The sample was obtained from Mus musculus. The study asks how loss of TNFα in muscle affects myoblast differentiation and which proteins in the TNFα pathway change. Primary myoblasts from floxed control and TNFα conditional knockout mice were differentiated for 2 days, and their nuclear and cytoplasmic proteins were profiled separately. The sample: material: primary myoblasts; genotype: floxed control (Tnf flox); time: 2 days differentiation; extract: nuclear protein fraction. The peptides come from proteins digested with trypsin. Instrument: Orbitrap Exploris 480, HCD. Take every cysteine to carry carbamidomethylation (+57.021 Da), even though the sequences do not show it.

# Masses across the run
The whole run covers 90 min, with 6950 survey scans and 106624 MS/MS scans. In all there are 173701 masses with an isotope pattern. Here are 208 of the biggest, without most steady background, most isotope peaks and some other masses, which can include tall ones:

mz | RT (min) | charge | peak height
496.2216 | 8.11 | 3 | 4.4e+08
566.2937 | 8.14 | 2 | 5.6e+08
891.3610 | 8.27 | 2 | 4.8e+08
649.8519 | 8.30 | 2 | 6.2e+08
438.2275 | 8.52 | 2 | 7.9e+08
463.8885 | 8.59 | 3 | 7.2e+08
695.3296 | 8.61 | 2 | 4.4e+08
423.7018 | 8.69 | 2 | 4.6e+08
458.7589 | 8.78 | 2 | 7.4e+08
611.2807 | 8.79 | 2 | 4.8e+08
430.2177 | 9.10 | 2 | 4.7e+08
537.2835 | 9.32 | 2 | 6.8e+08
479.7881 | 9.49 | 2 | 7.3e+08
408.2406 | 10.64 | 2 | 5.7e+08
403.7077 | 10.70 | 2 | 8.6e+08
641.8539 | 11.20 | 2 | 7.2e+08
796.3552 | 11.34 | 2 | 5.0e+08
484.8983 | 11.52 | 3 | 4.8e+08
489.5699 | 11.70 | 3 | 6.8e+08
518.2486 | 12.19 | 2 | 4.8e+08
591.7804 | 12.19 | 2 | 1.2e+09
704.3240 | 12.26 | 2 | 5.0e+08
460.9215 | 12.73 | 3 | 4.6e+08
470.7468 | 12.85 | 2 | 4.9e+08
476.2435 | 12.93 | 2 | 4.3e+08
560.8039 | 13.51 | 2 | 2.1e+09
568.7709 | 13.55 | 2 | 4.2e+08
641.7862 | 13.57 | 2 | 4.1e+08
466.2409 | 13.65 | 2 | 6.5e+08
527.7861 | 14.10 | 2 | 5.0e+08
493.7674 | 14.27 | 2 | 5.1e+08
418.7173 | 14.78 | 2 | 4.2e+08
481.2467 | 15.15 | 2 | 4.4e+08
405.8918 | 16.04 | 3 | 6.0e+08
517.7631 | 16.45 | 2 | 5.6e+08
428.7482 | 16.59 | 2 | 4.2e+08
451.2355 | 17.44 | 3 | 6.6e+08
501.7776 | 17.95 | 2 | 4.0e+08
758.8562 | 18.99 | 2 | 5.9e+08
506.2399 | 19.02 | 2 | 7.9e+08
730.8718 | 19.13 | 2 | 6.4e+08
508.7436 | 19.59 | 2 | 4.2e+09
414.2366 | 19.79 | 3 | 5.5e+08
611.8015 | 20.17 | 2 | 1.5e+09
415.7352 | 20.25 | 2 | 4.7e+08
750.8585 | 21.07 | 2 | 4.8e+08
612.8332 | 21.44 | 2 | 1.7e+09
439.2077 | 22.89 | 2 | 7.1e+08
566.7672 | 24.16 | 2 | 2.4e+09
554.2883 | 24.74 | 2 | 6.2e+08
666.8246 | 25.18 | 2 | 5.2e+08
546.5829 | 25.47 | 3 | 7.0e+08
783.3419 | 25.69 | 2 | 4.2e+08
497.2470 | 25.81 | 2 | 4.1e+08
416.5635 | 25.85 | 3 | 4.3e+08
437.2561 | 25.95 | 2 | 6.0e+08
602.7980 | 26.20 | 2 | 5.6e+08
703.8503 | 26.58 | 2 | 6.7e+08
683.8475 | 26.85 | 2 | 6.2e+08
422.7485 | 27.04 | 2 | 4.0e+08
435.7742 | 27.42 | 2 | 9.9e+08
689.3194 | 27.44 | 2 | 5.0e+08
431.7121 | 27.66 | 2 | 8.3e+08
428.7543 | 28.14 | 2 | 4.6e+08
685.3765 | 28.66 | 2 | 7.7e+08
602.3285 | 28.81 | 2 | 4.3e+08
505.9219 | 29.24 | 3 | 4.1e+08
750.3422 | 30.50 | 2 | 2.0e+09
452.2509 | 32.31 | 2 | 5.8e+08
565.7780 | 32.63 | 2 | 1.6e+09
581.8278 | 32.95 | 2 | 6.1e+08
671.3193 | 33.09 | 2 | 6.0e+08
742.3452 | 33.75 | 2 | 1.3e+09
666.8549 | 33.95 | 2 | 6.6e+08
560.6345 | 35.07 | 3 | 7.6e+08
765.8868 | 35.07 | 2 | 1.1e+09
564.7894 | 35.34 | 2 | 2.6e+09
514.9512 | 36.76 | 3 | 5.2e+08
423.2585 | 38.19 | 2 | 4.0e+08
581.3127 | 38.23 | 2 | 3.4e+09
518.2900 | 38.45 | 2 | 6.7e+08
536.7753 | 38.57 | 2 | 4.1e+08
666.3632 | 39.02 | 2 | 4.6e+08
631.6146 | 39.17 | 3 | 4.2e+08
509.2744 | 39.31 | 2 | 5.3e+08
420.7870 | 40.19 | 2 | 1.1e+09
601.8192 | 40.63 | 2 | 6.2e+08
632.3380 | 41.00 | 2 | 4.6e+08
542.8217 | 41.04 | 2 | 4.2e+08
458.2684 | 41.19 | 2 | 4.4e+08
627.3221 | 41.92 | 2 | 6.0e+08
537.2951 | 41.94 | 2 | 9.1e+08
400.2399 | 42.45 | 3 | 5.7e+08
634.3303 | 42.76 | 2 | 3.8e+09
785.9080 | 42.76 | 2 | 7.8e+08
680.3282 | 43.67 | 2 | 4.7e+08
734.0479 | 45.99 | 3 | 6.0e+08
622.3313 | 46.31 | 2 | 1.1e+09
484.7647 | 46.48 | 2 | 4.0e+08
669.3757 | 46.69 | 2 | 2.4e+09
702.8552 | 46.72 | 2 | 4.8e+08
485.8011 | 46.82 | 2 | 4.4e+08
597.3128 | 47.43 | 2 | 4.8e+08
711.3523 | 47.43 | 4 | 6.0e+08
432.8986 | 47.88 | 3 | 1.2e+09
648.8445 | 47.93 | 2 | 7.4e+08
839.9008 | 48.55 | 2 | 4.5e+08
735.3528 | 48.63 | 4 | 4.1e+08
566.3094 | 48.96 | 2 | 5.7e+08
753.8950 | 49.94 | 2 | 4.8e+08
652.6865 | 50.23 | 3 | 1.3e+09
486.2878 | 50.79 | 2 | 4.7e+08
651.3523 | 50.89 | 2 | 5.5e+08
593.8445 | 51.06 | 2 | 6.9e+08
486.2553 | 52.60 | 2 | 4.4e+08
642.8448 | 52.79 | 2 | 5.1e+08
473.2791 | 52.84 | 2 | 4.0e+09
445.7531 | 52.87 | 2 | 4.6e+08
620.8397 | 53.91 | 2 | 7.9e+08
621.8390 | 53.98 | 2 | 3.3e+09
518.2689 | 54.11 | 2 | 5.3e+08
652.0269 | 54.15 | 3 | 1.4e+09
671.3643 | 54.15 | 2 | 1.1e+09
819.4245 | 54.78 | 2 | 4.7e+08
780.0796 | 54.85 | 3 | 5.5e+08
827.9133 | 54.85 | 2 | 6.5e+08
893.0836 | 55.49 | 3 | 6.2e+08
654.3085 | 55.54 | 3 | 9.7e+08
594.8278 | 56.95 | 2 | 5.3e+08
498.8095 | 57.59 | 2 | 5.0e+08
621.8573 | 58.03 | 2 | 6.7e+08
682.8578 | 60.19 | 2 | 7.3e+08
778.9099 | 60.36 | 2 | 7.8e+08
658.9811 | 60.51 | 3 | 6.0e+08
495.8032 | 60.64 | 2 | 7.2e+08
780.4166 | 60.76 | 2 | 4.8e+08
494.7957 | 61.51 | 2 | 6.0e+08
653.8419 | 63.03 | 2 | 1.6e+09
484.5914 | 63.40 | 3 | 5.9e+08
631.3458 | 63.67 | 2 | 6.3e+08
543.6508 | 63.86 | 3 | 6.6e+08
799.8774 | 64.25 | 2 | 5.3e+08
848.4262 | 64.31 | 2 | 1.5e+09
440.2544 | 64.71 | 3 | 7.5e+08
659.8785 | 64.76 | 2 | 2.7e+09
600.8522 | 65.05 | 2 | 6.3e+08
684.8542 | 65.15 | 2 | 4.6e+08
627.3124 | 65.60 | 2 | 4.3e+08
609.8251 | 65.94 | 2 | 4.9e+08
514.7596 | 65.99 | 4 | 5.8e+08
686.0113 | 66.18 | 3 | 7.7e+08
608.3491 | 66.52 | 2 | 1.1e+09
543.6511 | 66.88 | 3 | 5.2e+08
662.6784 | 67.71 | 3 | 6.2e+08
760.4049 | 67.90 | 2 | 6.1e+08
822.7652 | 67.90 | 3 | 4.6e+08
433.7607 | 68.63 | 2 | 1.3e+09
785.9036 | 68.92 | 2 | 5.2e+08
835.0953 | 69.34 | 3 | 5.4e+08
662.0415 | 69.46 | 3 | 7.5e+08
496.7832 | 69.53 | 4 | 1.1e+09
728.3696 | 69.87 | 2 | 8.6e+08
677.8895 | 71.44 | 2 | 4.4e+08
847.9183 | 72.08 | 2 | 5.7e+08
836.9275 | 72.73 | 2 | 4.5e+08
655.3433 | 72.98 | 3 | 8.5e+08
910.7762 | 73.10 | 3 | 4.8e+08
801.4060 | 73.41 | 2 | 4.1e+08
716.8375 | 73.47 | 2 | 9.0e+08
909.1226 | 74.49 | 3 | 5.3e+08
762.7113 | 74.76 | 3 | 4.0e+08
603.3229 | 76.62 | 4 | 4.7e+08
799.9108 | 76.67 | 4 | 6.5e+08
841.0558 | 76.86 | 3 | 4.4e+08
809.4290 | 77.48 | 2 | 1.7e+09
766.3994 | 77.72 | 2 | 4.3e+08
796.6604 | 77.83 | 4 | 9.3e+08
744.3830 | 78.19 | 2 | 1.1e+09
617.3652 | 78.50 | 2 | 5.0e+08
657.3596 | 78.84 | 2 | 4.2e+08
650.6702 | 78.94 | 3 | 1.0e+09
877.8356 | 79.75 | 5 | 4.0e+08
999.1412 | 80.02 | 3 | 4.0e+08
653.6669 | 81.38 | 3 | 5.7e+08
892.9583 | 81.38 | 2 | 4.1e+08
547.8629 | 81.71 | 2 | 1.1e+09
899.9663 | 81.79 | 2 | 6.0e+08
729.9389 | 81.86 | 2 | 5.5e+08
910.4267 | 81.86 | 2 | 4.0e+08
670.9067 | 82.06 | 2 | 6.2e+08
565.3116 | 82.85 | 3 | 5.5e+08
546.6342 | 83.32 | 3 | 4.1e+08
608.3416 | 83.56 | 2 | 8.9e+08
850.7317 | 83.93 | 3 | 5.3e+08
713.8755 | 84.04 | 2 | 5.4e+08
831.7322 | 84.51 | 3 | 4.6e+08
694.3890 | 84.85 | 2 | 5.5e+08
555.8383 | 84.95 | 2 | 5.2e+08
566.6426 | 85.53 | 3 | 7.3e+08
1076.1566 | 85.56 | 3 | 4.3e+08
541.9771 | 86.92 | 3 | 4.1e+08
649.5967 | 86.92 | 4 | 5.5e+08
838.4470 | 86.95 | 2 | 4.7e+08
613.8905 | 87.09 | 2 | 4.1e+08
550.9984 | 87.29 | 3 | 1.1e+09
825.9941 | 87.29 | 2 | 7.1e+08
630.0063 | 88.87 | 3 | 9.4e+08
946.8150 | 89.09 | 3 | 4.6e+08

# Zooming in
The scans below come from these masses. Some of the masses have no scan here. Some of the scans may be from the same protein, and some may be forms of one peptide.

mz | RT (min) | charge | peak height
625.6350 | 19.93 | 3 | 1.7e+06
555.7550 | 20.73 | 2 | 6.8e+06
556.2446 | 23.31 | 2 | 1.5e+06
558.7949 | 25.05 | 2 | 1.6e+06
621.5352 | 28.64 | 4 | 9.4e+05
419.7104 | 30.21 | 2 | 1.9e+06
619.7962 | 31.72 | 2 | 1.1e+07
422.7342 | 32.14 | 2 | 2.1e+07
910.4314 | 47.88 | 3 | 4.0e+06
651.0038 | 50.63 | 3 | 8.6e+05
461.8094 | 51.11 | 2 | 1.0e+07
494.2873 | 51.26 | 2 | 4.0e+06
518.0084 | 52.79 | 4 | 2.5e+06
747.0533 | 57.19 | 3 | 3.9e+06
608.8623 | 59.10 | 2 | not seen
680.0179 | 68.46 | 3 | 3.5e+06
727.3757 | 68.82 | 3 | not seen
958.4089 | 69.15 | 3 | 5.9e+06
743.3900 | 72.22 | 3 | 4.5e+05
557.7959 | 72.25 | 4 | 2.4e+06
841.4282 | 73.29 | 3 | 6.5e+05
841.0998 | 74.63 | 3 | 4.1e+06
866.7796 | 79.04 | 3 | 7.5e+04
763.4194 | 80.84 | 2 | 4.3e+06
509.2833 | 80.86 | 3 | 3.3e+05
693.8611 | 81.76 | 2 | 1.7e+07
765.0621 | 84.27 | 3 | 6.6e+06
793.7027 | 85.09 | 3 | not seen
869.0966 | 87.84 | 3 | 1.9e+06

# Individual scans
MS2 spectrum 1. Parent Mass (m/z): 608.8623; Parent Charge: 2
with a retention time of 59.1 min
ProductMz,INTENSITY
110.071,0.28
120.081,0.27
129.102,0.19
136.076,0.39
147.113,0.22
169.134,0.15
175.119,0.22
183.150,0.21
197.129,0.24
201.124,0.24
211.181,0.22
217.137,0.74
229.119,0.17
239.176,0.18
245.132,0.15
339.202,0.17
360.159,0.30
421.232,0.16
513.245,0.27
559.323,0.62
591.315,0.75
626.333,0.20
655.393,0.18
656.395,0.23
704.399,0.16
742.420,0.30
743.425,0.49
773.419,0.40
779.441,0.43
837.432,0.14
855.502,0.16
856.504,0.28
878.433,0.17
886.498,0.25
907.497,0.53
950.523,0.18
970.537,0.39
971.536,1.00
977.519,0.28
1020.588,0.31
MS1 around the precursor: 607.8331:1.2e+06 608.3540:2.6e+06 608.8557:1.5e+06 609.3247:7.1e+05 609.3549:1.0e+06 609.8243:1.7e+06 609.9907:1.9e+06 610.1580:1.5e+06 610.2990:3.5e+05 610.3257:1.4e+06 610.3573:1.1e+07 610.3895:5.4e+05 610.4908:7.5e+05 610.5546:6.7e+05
What each peak is: [(175.119, "y1 +R"), (779.441, "y7"), (907.497, "y8 +Q"), (1020.588, "y9 +L"), (559.323, "y10²⁺ +P"), (197.129, "b2 +VP"), (169.134, "a2"), (339.202, "int PLQ"), (136.076, "Imm-Y")]
Potential peptides: {"VPLQGTLLGYR": 0.90}
Probably mixed in: MIDLSGNPVLR/2 at m/z 607.83, with b2 245.132, b3 360.159, y6 655.393, y7 742.420, y8 855.502, y9 970.537

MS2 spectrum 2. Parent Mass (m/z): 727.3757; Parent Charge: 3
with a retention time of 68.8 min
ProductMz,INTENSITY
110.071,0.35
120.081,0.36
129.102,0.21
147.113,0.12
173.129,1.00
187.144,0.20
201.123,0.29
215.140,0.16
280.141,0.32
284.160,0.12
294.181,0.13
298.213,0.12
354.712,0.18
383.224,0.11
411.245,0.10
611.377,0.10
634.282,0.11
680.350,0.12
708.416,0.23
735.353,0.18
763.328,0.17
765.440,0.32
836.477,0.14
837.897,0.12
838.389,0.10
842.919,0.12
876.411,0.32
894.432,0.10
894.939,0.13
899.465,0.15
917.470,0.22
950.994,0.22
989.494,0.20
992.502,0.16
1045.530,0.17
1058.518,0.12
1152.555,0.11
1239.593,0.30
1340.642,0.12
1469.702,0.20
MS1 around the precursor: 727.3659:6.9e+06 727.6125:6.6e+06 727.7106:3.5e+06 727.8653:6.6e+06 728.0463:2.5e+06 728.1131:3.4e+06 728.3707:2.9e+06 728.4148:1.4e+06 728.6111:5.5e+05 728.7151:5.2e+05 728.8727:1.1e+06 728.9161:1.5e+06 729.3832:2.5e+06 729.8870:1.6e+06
What each peak is: [(147.113, "y1 +K"), (294.181, "y2 +F"), (950.994, "y18²⁺"), (280.141, "b3 +AAH"), (837.897, "b17²⁺"), (894.432, "b18²⁺ +I"), (129.102, "y1-H2O"), (1469.702, "b15-NH3"), (735.353, "b15-NH3²⁺"), (110.071, "Imm-H"), (120.081, "Imm-F"), (894.939, "b18²⁺ 13C")]
Potential peptides: {"AAHPNLNLFAAGHDGGMIVFK": 0.85}

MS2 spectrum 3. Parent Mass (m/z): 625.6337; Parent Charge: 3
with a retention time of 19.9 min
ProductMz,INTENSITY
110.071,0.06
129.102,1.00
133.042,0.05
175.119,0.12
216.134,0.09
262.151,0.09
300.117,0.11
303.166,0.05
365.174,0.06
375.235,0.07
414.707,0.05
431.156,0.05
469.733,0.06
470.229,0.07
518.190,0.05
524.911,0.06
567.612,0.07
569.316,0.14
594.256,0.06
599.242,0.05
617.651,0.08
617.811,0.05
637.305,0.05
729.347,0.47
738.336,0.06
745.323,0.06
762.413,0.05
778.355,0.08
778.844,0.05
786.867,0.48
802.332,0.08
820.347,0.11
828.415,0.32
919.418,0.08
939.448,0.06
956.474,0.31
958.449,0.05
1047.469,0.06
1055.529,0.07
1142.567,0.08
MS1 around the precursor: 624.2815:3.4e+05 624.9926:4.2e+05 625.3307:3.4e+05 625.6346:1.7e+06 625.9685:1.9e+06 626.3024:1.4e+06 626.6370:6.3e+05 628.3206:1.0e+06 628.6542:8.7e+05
What each peak is: [(175.119, "y1 +R"), (262.151, "y2 +S"), (375.235, "y3 +I"), (569.316, "y5 +GH"), (729.347, "y6 +C"), (365.174, "y6²⁺"), (828.415, "y7 +V"), (414.707, "y7²⁺"), (956.474, "y8 +Q"), (1055.529, "y9 +V"), (1142.567, "y10 +S"), (637.305, "y11²⁺ +M"), (738.336, "y13²⁺ +SD"), (786.867, "y14²⁺ +P"), (524.911, "y14³⁺"), (567.612, "y15³⁺ +K"), (303.166, "b3 +SSK"), (820.347, "b8"), (919.418, "b9 +V"), (1047.469, "b10 +Q"), (939.448, "y8-NH3"), (469.733, "y8-H2O²⁺"), (778.355, "y14-NH3²⁺"), (470.229, "b5-NH3"), (802.332, "b8-H2O"), (216.134, "int SK"), (300.117, "int PSD"), (431.156, "int PSDM"), (518.190, "int PSDMS"), (110.071, "Imm-H"), (133.042, "Imm-C(cam)")]
Potential peptides: {"SSKPSDMSVQVCGHISR": 0.99}

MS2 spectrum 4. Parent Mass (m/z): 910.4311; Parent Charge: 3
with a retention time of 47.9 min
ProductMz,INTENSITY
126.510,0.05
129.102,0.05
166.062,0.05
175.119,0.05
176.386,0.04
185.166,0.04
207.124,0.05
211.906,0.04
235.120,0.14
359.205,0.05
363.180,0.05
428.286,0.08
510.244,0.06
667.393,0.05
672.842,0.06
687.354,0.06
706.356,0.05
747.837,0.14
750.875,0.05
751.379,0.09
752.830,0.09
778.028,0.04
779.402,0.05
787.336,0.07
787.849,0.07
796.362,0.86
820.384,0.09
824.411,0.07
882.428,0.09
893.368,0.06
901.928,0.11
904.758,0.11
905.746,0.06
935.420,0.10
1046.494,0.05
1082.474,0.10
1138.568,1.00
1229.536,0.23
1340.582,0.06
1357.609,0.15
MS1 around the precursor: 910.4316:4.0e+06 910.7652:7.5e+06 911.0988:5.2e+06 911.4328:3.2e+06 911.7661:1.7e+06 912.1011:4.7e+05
What each peak is: [(175.119, "y1 +R"), (359.205, "y3 +PS"), (820.384, "y8"), (935.420, "y9 +D"), (1082.474, "y10 +F"), (1229.536, "y11 +F"), (1357.609, "y12 +Q"), (747.837, "y13²⁺ +H"), (796.362, "y14²⁺ +P"), (667.393, "b6"), (1138.568, "b11"), (750.875, "b14²⁺ +PHQ"), (824.411, "b15²⁺ +F"), (687.354, "y7-H2O"), (1340.582, "y12-NH3"), (787.849, "y14-NH3²⁺"), (904.758, "prec-NH3³⁺"), (207.124, "int PH-CO"), (235.120, "int PH"), (363.180, "int PHQ"), (510.244, "int PHQF"), (751.379, "b14²⁺ 13C")]
Potential peptides: {"RVPVSQPGMADPHQFFDDTSSAPSR": 0.90}

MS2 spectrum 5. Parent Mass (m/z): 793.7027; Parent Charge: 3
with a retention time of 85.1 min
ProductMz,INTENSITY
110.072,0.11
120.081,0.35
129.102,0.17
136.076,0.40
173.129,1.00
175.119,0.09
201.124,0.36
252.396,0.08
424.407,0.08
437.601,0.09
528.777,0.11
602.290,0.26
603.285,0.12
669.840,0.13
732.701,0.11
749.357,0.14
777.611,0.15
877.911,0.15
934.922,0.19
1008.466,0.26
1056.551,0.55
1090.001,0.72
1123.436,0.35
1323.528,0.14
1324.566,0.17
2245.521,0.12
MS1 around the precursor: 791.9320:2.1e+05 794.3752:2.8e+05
What each peak is: [(175.119, "y1 +R"), (602.290, "y5"), (749.357, "y6 +F"), (1056.551, "y9 +PPL"), (528.777, "y9²⁺"), (934.922, "y16²⁺"), (1008.466, "y17²⁺ +F"), (1090.001, "y18²⁺ +Y"), (201.124, "b2 +TV"), (1323.528, "b11"), (173.129, "a2"), (120.081, "Imm-F"), (136.076, "Imm-Y")]
Potential peptides: {"TVYFDFQVGEDPPLFPSENR plus a sodium ion in place of a proton (+21.982 Da), site not determined": 0.40}

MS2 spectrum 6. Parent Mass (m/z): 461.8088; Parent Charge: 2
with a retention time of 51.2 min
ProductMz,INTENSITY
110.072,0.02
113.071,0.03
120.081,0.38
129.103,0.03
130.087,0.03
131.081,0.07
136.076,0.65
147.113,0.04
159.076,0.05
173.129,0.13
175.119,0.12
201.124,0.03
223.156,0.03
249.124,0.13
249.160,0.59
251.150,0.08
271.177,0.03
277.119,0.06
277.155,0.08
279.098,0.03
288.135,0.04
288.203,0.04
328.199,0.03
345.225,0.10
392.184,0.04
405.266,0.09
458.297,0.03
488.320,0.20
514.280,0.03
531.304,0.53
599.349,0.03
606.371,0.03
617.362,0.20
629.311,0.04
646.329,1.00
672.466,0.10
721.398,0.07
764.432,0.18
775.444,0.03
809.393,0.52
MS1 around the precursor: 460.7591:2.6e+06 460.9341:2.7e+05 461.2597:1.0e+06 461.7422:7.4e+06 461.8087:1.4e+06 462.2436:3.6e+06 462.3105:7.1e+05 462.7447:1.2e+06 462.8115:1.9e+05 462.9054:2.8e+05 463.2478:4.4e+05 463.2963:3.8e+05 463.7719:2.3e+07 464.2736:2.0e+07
What each peak is: [(147.113, "y1 +K"), (672.466, "y6"), (405.266, "y7²⁺ +H"), (251.150, "b2 +LH"), (129.103, "y1-H2O"), (130.087, "y1-NH3"), (223.156, "a2"), (110.072, "Imm-H")]
Potential peptides: {"LHLLSVLK": 0.90}
Probably mixed in: LYDWGLR/2 at m/z 461.74, with y1 175.119, b2 277.155, y2 288.203, y3 345.225, b3 392.184, y4 531.304, y5 646.329, y6 809.393

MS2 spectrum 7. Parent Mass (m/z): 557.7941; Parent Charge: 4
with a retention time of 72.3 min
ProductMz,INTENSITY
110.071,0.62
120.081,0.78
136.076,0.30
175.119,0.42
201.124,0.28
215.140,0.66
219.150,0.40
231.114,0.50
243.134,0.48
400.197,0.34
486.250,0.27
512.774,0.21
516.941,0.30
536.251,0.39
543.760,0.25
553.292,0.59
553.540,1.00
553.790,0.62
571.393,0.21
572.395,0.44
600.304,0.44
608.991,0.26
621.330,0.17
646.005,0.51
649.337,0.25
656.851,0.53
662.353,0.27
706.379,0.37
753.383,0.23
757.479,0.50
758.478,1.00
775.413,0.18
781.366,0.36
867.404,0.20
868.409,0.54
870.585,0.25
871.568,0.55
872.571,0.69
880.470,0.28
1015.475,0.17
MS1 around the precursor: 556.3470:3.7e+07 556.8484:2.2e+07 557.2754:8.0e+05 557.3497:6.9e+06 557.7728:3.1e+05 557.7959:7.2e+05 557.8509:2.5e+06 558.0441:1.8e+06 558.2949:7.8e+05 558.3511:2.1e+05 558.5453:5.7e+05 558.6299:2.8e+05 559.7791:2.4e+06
What each peak is: [(175.119, "y1 +R"), (486.250, "y8²⁺"), (543.760, "y9²⁺ +D"), (600.304, "y10²⁺ +L"), (656.851, "y11²⁺ +L"), (706.379, "y12²⁺ +V"), (516.941, "y13³⁺ +H"), (608.991, "y15³⁺ +YL"), (400.197, "b6-H2O²⁺"), (553.292, "prec-H2O⁴⁺"), (553.540, "prec-NH3⁴⁺"), (110.071, "Imm-H"), (120.081, "Imm-F"), (136.076, "Imm-Y"), (553.790, "prec-NH3⁴⁺ 13C")]
Potential peptides: {"QFQYLHVLLDLSSHEKDR": 0.90}

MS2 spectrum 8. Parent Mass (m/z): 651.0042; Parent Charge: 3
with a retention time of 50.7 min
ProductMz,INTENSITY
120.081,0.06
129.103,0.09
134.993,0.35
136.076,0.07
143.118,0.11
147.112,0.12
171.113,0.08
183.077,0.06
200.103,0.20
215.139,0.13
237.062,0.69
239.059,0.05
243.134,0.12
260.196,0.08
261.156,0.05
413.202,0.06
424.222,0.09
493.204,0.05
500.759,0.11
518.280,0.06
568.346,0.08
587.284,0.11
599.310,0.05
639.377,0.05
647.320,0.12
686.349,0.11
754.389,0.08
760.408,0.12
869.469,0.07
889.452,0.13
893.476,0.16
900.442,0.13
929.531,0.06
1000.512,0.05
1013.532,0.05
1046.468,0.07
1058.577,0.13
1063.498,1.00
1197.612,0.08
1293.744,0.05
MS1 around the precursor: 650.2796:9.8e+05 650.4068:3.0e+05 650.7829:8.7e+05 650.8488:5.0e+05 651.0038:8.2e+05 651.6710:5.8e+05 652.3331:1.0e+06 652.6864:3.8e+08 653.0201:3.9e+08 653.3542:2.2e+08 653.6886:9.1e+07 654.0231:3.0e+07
What each peak is: [(147.112, "y1 +K"), (261.156, "y2 +N"), (424.222, "y3 +Y"), (587.284, "y4 +Y"), (686.349, "y5 +V"), (900.442, "y7 +DV"), (1013.532, "y8 +I"), (1197.612, "y10 +PS"), (599.310, "y10²⁺"), (200.103, "b2 +AQ"), (754.389, "b7"), (129.103, "y1-H2O"), (647.320, "y11-H2O²⁺"), (183.077, "b2-NH3"), (413.202, "int PSID"), (136.076, "Imm-Y")]
Potential peptides: {"AQIQAQNPSIDVVYYNK": 0.99}

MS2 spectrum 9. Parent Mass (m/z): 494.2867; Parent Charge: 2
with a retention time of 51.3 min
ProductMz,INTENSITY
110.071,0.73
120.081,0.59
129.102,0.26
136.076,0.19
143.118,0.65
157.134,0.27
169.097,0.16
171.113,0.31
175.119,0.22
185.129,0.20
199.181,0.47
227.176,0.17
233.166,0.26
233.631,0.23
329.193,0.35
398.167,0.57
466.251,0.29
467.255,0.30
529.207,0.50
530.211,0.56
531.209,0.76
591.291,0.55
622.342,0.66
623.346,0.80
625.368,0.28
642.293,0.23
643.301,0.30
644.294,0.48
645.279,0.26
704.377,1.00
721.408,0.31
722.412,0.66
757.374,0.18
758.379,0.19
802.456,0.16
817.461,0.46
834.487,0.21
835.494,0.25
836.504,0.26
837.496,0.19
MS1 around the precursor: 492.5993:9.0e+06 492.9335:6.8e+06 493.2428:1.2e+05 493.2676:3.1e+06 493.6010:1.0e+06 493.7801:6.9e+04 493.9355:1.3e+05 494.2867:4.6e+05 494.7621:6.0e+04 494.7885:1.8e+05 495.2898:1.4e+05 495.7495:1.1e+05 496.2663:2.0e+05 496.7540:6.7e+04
What each peak is: [(591.291, "y5"), (704.377, "y6 +L"), (817.461, "y7 +I"), (171.113, "b2 +GL"), (129.102, "y1-H2O"), (143.118, "a2")]
Potential peptides: {"GLILNCLGK": 0.90}

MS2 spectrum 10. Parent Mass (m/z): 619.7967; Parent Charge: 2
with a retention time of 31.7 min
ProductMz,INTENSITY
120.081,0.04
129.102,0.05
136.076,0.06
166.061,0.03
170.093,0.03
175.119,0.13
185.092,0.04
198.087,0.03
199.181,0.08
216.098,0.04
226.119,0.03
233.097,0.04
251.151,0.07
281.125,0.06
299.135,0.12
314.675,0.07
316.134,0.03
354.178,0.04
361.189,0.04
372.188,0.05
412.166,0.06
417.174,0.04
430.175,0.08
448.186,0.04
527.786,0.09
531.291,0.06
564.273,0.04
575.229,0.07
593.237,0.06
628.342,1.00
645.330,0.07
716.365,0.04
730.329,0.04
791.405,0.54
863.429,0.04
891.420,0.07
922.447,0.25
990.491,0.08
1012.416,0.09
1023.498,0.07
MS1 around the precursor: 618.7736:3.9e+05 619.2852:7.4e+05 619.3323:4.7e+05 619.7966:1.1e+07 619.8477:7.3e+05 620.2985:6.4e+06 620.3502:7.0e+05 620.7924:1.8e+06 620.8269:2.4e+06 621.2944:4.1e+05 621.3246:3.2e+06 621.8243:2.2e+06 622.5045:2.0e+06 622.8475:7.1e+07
What each peak is: [(175.119, "y1 +R"), (1012.416, "y8"), (199.181, "a2")]
Potential peptides: {"IIETETMMDR": 0.60}

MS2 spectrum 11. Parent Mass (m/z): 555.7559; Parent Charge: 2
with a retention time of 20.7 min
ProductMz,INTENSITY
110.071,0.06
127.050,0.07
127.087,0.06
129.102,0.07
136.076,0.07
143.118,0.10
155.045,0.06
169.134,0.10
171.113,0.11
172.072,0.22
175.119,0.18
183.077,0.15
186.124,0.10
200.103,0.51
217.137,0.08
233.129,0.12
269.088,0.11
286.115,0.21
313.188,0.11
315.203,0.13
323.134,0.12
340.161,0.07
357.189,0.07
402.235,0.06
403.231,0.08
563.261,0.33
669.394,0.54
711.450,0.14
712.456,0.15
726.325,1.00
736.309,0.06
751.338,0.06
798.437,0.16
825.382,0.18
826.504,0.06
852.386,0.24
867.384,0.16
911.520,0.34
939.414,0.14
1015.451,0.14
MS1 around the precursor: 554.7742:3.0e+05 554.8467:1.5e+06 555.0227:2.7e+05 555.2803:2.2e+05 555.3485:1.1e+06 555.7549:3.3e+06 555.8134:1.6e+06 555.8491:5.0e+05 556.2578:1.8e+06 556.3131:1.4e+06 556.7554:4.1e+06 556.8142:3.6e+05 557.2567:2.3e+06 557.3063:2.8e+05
What each peak is: [(175.119, "y1 +R"), (403.231, "y3 +LD"), (563.261, "y4 +C"), (726.325, "y5 +Y"), (172.072, "b2 +GN"), (286.115, "b3 +N"), (155.045, "b2-NH3"), (269.088, "b3-NH3"), (136.076, "Imm-Y")]
Potential peptides: {"GNNVYCLDR": 0.99}
Probably mixed in: AQLEPVASPAK/2 at m/z 555.81, with b2 200.103, b3 313.188, y3 315.203, y4 402.235, y7 669.394, y8 798.437, y9 911.520

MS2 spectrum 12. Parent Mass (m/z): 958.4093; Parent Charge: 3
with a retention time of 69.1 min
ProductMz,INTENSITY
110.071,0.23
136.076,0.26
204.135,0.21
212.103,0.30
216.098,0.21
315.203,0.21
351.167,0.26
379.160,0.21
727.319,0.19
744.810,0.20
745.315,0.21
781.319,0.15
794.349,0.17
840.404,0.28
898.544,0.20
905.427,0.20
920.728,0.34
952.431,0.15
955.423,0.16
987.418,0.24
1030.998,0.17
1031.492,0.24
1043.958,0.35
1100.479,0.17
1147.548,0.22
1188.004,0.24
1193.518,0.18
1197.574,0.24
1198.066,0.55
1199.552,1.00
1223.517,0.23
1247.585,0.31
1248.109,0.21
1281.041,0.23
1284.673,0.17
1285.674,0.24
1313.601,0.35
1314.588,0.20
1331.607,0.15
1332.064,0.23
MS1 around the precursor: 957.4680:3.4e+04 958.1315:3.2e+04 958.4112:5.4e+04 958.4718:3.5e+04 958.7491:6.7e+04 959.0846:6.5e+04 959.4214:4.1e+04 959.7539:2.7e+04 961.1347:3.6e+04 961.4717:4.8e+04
What each peak is: [(727.319, "y6"), (840.404, "y7 +I"), (955.423, "y8 +D"), (1199.552, "y10 +PF"), (1313.601, "y11 +N"), (987.418, "y16²⁺"), (1043.958, "y17²⁺ +L"), (1188.004, "y19²⁺ +CQ"), (1223.517, "y20²⁺ +A"), (1281.041, "y21²⁺ +D"), (212.103, "b2 +NP"), (110.071, "Imm-H"), (136.076, "Imm-Y")]
Potential peptides: {"NPTDACQLNYDMHNPFDICAASYR": 0.90}

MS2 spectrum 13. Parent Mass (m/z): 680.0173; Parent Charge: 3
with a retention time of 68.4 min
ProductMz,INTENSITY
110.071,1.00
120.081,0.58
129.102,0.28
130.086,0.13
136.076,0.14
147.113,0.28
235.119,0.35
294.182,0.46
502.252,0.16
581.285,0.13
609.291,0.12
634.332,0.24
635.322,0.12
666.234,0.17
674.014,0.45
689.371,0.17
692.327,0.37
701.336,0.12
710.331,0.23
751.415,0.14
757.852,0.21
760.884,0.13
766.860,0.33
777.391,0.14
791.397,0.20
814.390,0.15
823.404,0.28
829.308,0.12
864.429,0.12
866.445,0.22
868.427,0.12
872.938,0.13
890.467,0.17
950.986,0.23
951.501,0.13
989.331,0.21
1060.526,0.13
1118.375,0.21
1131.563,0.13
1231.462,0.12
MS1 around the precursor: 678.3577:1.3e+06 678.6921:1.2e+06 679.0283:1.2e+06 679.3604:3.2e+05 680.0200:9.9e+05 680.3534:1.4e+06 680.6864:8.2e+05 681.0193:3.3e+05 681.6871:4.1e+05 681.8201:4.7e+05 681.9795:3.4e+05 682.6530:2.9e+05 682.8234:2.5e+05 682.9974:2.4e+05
Relative to scan 2, the neutral mass is about 142.08 Da lighter. The peaks in common include that scan's y1, y2 and y18²⁺. Moved by the same mass, divided by the ion's charge: scan 2's b17²⁺ to 766.860 (b15²⁺ here), b18²⁺ to 823.404 (b16²⁺ here).
What each peak is: [(147.113, "y1 +K"), (294.182, "y2 +F"), (751.415, "y7"), (866.445, "y8 +D"), (502.252, "y9²⁺ +H"), (1060.526, "y10 +G"), (1131.563, "y11 +A"), (950.986, "y18²⁺"), (634.332, "y18³⁺"), (235.119, "b2 +HP"), (689.371, "b6"), (701.336, "b14²⁺"), (766.860, "b15²⁺ +M"), (823.404, "b16²⁺ +I"), (872.938, "b17²⁺ +V"), (129.102, "y1-H2O"), (130.086, "y1-NH3"), (890.467, "b8-NH3"), (635.322, "b12-H2O²⁺"), (692.327, "b14-H2O²⁺"), (757.852, "b15-H2O²⁺"), (814.390, "b16-H2O²⁺"), (864.429, "b17-NH3²⁺"), (674.014, "prec-H2O³⁺"), (110.071, "Imm-H"), (120.081, "Imm-F")]
Potential peptides: {"HPNLNLFAAGHDGGMIVFK": 0.99}

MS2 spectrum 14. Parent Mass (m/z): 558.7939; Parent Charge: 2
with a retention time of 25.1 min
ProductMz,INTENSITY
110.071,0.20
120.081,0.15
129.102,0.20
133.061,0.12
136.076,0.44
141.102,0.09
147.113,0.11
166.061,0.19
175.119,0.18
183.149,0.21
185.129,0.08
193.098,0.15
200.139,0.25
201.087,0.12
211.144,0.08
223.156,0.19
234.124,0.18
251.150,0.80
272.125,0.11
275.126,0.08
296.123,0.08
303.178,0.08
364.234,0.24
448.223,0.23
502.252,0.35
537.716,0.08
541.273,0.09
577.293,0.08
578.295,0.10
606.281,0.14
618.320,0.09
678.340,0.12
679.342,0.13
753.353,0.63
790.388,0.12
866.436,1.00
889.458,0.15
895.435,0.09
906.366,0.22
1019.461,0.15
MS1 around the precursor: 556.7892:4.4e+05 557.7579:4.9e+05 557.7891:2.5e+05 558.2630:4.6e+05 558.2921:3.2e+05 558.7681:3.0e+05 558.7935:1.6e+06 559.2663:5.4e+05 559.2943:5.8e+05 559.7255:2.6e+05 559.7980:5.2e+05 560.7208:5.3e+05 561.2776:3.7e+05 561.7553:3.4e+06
What each peak is: [(175.119, "y1 +R"), (303.178, "y2 +Q"), (606.281, "y5 +SSE"), (753.353, "y6 +F"), (866.436, "y7 +L"), (502.252, "y8²⁺ +H"), (251.150, "b2 +LH"), (364.234, "b3 +L"), (223.156, "a2"), (110.071, "Imm-H"), (120.081, "Imm-F")]
Potential peptides: {"LHLFSSEQR": 0.99}

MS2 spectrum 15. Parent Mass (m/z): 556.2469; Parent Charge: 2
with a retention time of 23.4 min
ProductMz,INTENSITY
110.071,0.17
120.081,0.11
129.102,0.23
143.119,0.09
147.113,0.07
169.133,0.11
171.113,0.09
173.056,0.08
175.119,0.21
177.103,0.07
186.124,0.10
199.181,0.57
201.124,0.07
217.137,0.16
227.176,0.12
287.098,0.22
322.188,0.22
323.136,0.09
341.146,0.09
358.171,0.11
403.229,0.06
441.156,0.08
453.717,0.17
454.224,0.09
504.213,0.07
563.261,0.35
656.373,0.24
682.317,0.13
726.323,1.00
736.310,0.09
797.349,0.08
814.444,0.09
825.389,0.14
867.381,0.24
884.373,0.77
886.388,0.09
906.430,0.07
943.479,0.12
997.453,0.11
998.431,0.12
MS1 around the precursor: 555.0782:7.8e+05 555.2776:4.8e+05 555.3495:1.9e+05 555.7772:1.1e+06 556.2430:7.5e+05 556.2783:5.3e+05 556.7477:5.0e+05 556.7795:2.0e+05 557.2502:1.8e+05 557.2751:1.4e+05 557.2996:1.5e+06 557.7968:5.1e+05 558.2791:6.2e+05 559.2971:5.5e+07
Relative to scan 11, this peptide measures about 0.98 Da heavier. Recurring here: scan 11's y1, y3, y4 and y5. Moved by the same mass: scan 11's b2 to 173.056, b3 to 287.098.
What each peak is: [(175.119, "y1 +R"), (403.229, "y3 +LD"), (563.261, "y4 +C"), (726.323, "y5 +Y"), (825.389, "y6 +V"), (173.056, "b2 +GN[Deamidated]"), (287.098, "b3 +N")]
Potential peptides: {"GN[Deamidated]NVYCLDR": 0.95}

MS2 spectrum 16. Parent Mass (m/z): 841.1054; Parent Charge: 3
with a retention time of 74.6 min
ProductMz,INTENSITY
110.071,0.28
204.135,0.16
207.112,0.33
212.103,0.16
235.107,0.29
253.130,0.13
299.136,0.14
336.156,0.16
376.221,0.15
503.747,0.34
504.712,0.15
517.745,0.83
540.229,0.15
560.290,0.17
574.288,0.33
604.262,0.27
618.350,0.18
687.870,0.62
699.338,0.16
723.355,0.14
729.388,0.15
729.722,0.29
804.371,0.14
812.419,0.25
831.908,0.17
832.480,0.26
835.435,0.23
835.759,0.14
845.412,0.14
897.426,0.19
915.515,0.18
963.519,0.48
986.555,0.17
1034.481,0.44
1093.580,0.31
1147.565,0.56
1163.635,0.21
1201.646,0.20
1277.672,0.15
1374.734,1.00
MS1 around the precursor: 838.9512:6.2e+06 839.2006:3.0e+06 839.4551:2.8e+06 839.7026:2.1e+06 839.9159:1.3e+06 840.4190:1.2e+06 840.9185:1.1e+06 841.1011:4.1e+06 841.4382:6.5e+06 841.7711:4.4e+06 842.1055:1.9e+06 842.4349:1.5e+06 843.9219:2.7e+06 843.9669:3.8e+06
What each peak is: [(204.135, "y2 +GK"), (376.221, "y4 +AT"), (618.350, "y6 +LE"), (832.480, "y8 +TI"), (963.519, "y9 +M"), (1163.635, "y11 +SI"), (1277.672, "y12 +N"), (1374.734, "y13 +P"), (687.870, "y13²⁺"), (1093.580, "y20²⁺"), (729.388, "y20³⁺"), (235.107, "b2 +SF"), (336.156, "b3 +T"), (897.426, "b8"), (1034.481, "b9 +H"), (517.745, "b9²⁺"), (1147.565, "b10 +I"), (574.288, "b10²⁺"), (723.355, "b13²⁺ +PNS"), (845.412, "b15²⁺ +IM"), (207.112, "a2"), (212.103, "int PN"), (299.136, "int PNS"), (699.338, "int PHQQAH"), (110.071, "Imm-H"), (729.722, "y20³⁺ 13C")]
Potential peptides: {"SFTPHQQAHIPNSIMTILEATGK": 0.99}

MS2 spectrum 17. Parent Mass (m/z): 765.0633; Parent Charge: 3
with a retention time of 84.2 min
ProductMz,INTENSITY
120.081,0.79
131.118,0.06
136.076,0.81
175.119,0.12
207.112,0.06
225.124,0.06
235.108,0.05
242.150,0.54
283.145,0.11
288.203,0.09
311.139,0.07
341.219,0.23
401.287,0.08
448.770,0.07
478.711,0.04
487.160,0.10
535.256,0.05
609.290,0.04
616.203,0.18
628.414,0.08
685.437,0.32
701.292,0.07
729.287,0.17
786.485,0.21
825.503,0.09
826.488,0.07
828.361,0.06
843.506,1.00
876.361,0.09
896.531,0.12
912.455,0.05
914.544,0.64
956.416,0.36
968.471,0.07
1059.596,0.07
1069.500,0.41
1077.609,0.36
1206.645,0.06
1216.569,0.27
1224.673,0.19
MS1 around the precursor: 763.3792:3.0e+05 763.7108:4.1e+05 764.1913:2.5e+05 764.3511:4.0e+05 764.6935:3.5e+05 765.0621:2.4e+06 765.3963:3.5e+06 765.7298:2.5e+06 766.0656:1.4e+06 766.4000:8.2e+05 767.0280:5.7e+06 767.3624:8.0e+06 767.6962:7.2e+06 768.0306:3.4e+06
What each peak is: [(175.119, "y1 +R"), (288.203, "y2 +L"), (401.287, "y3 +L"), (628.414, "y5 +NL"), (685.437, "y6 +G"), (786.485, "y7 +T"), (843.506, "y8 +G"), (914.544, "y9 +A"), (1077.609, "y10 +Y"), (1224.673, "y11 +F"), (242.150, "b2 +IQ"), (341.219, "b3 +V"), (956.416, "b8"), (1069.500, "b9 +I"), (1216.569, "b10 +F"), (825.503, "y8-H2O"), (896.531, "y9-H2O"), (448.770, "y9-H2O²⁺"), (1059.596, "y10-H2O"), (968.471, "y17-NH3²⁺"), (225.124, "b2-NH3"), (207.112, "int YA-CO"), (235.108, "int YA"), (283.145, "int FY-CO"), (311.139, "int FY"), (487.160, "int PNCD"), (616.203, "int PNCDE"), (729.287, "int PNCDEI"), (120.081, "Imm-F"), (136.076, "Imm-Y")]
Potential peptides: {"IQVPNCDEIFYAGTGNLLLR": 0.99}

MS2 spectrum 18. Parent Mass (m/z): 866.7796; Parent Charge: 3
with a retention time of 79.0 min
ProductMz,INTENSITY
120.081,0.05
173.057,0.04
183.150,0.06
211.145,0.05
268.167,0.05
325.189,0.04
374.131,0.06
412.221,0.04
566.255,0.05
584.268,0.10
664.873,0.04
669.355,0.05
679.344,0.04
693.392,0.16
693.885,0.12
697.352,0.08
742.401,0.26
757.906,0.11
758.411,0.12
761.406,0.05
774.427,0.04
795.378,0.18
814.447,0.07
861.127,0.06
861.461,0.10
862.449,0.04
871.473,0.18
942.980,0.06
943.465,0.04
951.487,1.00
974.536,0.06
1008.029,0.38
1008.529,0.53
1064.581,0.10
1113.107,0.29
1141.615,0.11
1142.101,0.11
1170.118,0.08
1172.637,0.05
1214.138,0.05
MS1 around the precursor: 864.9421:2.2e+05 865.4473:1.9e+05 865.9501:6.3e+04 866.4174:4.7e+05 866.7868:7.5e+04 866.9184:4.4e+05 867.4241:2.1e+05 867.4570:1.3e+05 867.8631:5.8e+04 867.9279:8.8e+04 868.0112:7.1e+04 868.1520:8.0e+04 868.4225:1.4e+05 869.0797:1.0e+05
What each peak is: [(774.427, "y7"), (861.461, "y8 +S"), (974.536, "y9 +L"), (1172.637, "y11 +PT"), (664.873, "y12²⁺ +R"), (693.392, "y13²⁺ +G"), (757.906, "y14²⁺ +E"), (814.447, "y15²⁺ +I"), (871.473, "y16²⁺ +N"), (951.487, "y17²⁺ +C"), (1008.029, "y18²⁺ +I"), (1064.581, "y19²⁺ +L"), (1113.107, "y20²⁺ +P"), (1141.615, "y21²⁺ +G"), (1170.118, "y22²⁺ +G"), (173.057, "b2 +GD"), (374.131, "b5 +SGG"), (584.268, "b7 +PL"), (697.352, "b8 +I"), (862.449, "y16-H2O²⁺"), (942.980, "y17-NH3²⁺"), (566.255, "b7-H2O"), (679.344, "b8-H2O"), (669.355, "a8"), (183.150, "int PL-CO"), (211.145, "int PL"), (268.167, "int GPL"), (325.189, "int GGPL"), (758.411, "y14²⁺ 13C"), (1008.529, "y18²⁺ 13C")]
Potential peptides: {"GDSGGPLICNIEGRPTLSGIVSWGR": 0.99}

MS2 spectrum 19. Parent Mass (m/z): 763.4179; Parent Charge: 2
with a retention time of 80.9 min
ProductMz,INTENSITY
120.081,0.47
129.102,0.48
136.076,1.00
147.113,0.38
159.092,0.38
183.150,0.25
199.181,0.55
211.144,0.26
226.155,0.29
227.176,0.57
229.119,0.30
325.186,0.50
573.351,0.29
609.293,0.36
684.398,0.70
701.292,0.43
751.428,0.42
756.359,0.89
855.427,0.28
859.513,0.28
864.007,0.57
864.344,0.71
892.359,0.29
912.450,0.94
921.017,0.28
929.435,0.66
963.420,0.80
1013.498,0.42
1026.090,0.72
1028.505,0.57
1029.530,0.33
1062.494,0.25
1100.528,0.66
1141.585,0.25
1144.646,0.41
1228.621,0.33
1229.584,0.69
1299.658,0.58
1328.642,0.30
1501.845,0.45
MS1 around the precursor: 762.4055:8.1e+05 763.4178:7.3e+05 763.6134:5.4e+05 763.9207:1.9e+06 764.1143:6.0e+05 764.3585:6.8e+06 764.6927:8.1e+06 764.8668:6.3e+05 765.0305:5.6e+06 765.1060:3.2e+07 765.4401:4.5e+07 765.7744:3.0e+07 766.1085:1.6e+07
What each peak is: [(147.113, "y1 +K"), (929.435, "y8"), (1028.505, "y9 +V"), (1141.585, "y10 +L"), (1228.621, "y11 +S"), (1299.658, "y12 +A"), (227.176, "b2 +IL"), (129.102, "y1-H2O"), (199.181, "a2"), (120.081, "Imm-F")]
Potential peptides: {"ILASLVTQFDSGFK": 0.90}
Probably mixed in: WGEAGAEYVVESTGVFTTMEK/3 at m/z 764.36, with y5 609.293, b7 701.292, y6 756.359, y7 855.427, y8 912.450, b9 963.420, y9 1013.498, b10 1062.494, y10 1100.528, y12 1328.642

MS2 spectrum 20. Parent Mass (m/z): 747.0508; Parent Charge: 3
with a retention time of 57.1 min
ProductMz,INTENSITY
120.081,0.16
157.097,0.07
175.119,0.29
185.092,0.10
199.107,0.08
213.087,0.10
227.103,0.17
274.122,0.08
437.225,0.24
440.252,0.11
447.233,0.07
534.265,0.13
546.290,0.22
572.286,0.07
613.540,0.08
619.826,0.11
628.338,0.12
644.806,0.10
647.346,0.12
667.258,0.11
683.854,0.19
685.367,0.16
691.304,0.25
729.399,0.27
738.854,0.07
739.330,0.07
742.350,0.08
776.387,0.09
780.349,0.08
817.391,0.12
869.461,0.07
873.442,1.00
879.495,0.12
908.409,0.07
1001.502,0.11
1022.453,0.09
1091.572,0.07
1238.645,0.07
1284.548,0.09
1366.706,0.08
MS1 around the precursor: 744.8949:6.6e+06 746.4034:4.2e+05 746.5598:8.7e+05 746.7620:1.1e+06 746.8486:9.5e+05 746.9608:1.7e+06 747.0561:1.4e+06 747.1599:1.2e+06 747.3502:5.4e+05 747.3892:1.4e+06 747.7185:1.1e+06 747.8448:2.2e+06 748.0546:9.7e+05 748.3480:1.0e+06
What each peak is: -
Potential peptides: unidentified

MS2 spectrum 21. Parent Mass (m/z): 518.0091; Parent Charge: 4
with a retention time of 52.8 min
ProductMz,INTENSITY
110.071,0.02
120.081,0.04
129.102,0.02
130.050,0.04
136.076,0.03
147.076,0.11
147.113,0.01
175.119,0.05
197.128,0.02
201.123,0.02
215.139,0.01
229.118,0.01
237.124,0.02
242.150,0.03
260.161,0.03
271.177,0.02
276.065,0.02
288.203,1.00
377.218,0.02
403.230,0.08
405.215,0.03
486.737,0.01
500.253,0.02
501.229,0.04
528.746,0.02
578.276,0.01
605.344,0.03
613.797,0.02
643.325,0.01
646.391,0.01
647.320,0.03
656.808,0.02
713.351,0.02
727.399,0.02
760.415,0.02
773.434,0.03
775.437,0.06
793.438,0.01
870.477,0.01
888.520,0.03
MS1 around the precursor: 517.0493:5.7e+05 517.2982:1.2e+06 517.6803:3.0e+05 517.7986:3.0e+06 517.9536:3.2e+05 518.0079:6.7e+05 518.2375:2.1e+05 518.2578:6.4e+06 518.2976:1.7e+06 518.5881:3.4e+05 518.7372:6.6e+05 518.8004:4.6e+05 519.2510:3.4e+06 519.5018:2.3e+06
What each peak is: [(147.113, "y1 +K"), (656.808, "y10²⁺"), (713.351, "y11²⁺ +I"), (647.320, "y17³⁺"), (129.102, "y1-H2O"), (215.139, "a2"), (110.071, "Imm-H"), (120.081, "Imm-F")]
Potential peptides: {"ELGSASVISWNHHEFEVK": 0.60}

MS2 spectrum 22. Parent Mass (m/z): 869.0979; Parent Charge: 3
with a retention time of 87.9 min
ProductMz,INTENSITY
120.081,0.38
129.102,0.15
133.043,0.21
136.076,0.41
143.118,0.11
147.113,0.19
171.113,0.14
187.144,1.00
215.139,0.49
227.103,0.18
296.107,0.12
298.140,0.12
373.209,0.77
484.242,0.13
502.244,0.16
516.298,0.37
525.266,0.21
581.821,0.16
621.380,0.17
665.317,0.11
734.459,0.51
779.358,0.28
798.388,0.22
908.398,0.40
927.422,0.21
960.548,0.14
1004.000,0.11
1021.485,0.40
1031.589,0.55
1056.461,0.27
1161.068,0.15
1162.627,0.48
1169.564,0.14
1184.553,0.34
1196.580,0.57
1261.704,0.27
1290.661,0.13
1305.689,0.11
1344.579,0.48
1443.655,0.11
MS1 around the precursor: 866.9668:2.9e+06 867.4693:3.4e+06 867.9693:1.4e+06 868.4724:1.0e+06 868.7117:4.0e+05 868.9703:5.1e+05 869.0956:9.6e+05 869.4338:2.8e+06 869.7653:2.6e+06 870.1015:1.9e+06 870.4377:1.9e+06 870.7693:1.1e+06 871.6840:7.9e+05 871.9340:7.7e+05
What each peak is: [(147.113, "y1 +K"), (373.209, "y3 +PE"), (502.244, "y4 +E"), (665.317, "y5 +Y"), (779.358, "y6 +N"), (908.398, "y7 +E"), (1021.485, "y8 +L"), (1184.553, "y9 +Y"), (1344.579, "y10 +C"), (1443.655, "y11 +V"), (621.380, "b6"), (734.459, "b7 +L"), (960.548, "b9 +PE"), (1031.589, "b10 +A"), (516.298, "b10²⁺"), (1162.627, "b11 +M"), (581.821, "b11²⁺"), (1261.704, "b12 +V"), (129.102, "y1-H2O"), (484.242, "y4-H2O"), (927.422, "y15-H2O²⁺"), (143.118, "int LG-CO"), (171.113, "int LG"), (227.103, "int PE"), (298.140, "int PEA"), (133.043, "Imm-C(cam)"), (136.076, "Imm-Y")]
Potential peptides: {"SILGHILPEAMVCYLENYEPEK": 0.99}

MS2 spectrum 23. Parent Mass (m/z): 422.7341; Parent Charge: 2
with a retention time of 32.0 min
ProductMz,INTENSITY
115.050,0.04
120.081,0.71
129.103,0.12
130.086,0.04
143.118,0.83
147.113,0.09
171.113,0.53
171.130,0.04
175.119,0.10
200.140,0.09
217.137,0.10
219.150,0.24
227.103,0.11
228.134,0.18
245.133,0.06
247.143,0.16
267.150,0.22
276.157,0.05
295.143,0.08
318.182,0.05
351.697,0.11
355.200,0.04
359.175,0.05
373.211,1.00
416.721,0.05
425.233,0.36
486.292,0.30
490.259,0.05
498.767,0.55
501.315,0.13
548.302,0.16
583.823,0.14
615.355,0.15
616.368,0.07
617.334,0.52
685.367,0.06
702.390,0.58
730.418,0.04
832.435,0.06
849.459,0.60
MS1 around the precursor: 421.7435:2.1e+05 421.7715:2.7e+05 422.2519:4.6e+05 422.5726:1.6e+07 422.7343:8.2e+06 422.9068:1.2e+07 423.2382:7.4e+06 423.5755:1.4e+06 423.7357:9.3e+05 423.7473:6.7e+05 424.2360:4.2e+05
What each peak is: [(147.113, "y1 +K"), (276.157, "y2 +E"), (373.211, "y3 +P"), (486.292, "y4 +L"), (617.334, "y5 +M"), (730.418, "y6 +I"), (115.050, "b2 +GG"), (228.134, "b3 +I"), (359.175, "b4 +M"), (129.103, "y1-H2O"), (130.086, "y1-NH3"), (355.200, "y3-H2O"), (200.140, "a3")]
Potential peptides: {"GGIMLPEK": 0.99}
Probably mixed in: VAVFFSNKPTR/3 at m/z 422.57, with b2 171.113, y1 175.119, y4 501.315, y5 615.355, y6 702.390, y7 849.459

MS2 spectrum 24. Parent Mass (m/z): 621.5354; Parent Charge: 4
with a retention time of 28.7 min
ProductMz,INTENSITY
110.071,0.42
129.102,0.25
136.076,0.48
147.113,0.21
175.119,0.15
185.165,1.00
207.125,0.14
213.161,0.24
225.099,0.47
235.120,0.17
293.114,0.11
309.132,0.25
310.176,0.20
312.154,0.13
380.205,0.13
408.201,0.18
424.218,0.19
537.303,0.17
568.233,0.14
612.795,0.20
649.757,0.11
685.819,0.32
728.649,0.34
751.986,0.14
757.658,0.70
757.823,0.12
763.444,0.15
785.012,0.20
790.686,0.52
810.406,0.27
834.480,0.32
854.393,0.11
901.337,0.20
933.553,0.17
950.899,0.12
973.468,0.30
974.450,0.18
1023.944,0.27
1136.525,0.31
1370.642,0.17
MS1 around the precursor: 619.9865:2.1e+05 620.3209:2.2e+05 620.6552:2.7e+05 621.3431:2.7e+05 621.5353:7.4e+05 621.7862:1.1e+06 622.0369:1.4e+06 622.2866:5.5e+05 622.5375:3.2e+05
What each peak is: [(147.113, "y1 +K"), (310.176, "y2 +Y"), (424.218, "y3 +N"), (537.303, "y4 +I"), (810.406, "y7 +GSE"), (973.468, "y8 +Y"), (1136.525, "y9 +Y"), (1370.642, "y11 +PH"), (685.819, "y11²⁺"), (1023.944, "y16²⁺"), (728.649, "y17³⁺ +H"), (757.658, "y18³⁺ +S"), (790.686, "y19³⁺ +V"), (213.161, "b2 +LV"), (854.393, "b7"), (129.102, "y1-H2O"), (950.899, "y15-NH3²⁺"), (185.165, "a2"), (207.125, "int PH-CO"), (225.099, "int SH"), (235.120, "int PH"), (110.071, "Imm-H"), (136.076, "Imm-Y")]
Potential peptides: {"LVSHEQCMQPHYYGSEINYK": 0.99}

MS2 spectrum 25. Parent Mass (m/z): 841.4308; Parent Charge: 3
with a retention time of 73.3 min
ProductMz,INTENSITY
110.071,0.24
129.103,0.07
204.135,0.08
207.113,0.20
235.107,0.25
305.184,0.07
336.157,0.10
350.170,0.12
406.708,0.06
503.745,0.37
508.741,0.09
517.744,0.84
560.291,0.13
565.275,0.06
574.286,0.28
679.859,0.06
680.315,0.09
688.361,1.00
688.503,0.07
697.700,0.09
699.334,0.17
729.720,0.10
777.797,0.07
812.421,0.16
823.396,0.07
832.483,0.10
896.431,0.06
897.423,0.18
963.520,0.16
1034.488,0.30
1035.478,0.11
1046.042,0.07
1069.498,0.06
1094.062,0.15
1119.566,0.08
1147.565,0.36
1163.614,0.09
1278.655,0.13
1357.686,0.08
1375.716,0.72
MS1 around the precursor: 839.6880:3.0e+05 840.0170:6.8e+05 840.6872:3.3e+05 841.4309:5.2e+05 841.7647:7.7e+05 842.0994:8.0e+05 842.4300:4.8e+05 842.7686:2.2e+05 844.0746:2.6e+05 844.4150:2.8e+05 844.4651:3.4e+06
Relative to scan 16, the neutral mass is about 0.98 Da heavier. Shared peaks include that scan's b9, b9²⁺, b10, b10²⁺, y2, y8, y9 and y11. Shifted by that mass, divided by the ion's charge: scan 16's y12 to 1278.655, y13 to 1375.716, y13²⁺ to 688.361, y20²⁺ to 1094.062.
What each peak is: [(204.135, "y2 +GK"), (305.184, "y3 +T"), (832.483, "y8"), (963.520, "y9 +M"), (1163.614, "y11 +SI"), (1278.655, "y12 +N[Deamidated]"), (1375.716, "y13 +P"), (688.361, "y13²⁺"), (1094.062, "y20²⁺"), (812.421, "y22³⁺ +FT"), (235.107, "b2 +SF"), (336.157, "b3 +T"), (897.423, "b8"), (1034.488, "b9 +H"), (517.744, "b9²⁺"), (1147.565, "b10 +I"), (574.286, "b10²⁺"), (680.315, "b12²⁺ +PN[Deamidated]"), (896.431, "b16²⁺"), (129.103, "y1-H2O"), (1357.686, "y13-H2O"), (679.859, "y13-NH3²⁺"), (508.741, "b9-H2O²⁺"), (565.275, "b10-H2O²⁺"), (207.113, "a2"), (1119.566, "a10"), (699.334, "int PHQQAH"), (110.071, "Imm-H")]
Potential peptides: {"SFTPHQQAHIPN[Deamidated]SIMTILEATGK": 0.95}

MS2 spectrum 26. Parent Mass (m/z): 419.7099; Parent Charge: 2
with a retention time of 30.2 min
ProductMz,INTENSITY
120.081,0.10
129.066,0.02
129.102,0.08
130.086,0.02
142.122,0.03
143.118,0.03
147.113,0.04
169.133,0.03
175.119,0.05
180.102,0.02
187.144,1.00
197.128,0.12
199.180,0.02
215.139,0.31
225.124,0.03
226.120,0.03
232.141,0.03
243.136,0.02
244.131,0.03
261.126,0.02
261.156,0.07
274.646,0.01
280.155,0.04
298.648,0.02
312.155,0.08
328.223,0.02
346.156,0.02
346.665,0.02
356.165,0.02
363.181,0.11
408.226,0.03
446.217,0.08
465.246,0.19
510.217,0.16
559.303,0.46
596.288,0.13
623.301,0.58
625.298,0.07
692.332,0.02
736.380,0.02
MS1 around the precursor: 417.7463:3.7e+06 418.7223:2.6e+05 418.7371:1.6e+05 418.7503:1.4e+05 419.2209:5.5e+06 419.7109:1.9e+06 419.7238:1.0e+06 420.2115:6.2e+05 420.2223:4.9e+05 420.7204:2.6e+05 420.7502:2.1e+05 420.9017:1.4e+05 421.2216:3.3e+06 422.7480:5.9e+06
What each peak is: [(147.113, "y1 +K"), (261.156, "y2 +N"), (408.226, "y3 +F"), (465.246, "y4 +G"), (596.288, "y5 +M"), (298.648, "y5²⁺"), (243.136, "b2 +EL"), (129.102, "y1-H2O"), (130.086, "y1-NH3"), (244.131, "y2-NH3"), (225.124, "b2-H2O"), (356.165, "b3-H2O"), (215.139, "a2"), (120.081, "Imm-F")]
Potential peptides: {"ELMGFNK": 0.99}
Probably mixed in: TILM[Oxidation]MGR/2 at m/z 419.22, with y1 175.119, y2 232.141, b3 328.223, y3 363.181, y4 510.217, y5 623.301

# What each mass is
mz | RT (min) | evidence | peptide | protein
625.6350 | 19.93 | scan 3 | SSKPSDMSVQVCGHISR | Dnajc13
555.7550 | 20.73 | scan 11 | GNNVYCLDR | Copa
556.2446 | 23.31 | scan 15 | GN[Deamidated]NVYCLDR | Copa
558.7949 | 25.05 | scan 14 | LHLFSSEQR | Dnajc13
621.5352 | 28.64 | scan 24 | LVSHEQCMQPHYYGSEINYK | Plau
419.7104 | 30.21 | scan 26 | ELMGFNK | Smc4
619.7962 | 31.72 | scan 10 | IIETETMMDR (uncertain) | Armc8, if the peptide is right
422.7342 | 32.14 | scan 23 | GGIMLPEK | Hspe1
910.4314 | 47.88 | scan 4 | RVPVSQPGMADPHQFFDDTSSAPSR | Yif1b
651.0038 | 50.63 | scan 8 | AQIQAQNPSIDVVYYNK | Sfxn3
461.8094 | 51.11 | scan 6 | LHLLSVLK | Sympk
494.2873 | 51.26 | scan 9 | GLILNCLGK | Naa16
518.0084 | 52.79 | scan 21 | ELGSASVISWNHHEFEVK (uncertain) | Dnajc13, if the peptide is right
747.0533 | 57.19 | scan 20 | no label | -
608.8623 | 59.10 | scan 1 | VPLQGTLLGYR | Axl
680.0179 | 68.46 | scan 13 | HPNLNLFAAGHDGGMIVFK | Copa
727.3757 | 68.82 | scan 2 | AAHPNLNLFAAGHDGGMIVFK | Copa
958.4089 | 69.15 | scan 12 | NPTDACQLNYDMHNPFDICAASYR | Copa
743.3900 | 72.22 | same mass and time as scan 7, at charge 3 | QFQYLHVLLDLSSHEKDR | Sympk
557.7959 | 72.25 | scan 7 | QFQYLHVLLDLSSHEKDR | Sympk
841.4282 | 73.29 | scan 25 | SFTPHQQAHIPN[Deamidated]SIMTILEATGK | Sympk
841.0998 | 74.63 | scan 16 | SFTPHQQAHIPNSIMTILEATGK | Sympk
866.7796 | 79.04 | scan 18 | GDSGGPLICNIEGRPTLSGIVSWGR | Plau
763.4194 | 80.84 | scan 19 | ILASLVTQFDSGFK | Sympk
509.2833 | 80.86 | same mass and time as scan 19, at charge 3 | ILASLVTQFDSGFK | Sympk
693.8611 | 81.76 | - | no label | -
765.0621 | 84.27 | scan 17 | IQVPNCDEIFYAGTGNLLLR | Copa
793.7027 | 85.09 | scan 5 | TVYFDFQVGEDPPLFPSENR plus a sodium ion in place of a proton (+21.982 Da), site not determined (only a guess) | Tmed7, if the peptide is right
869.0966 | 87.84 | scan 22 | SILGHILPEAMVCYLENYEPEK | Dnajc13

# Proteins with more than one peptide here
- Scans 2, 11, 12, 13, 15 and 17: 5 peptides of Coatomer subunit alpha (Copa, Q8CIE6). These scans cover residues 298-318, 448-467, 575-583 and 1151-1174 of its 1224 residues.
- Scans 3, 14 and 22: 3 peptides of DnaJ heat shock protein family (Hsp40) member C13 (Dnajc13, D4AFX7). These scans cover residues 179-187, 1171-1192 and 1468-1484 of its 2248 residues. Scan 21 may belong here too.
- Scans 6, 7, 16, 19 and 25: 4 peptides of Symplekin (Sympk, Q80X82). These scans cover residues 303-310, 588-601, 710-727 and 1081-1103 of its 1288 residues.
- Scans 18 and 24: 2 peptides of Urokinase-type plasminogen activator (Plau, P06869). These scans cover residues 341-360 and 376-400 of its 433 residues.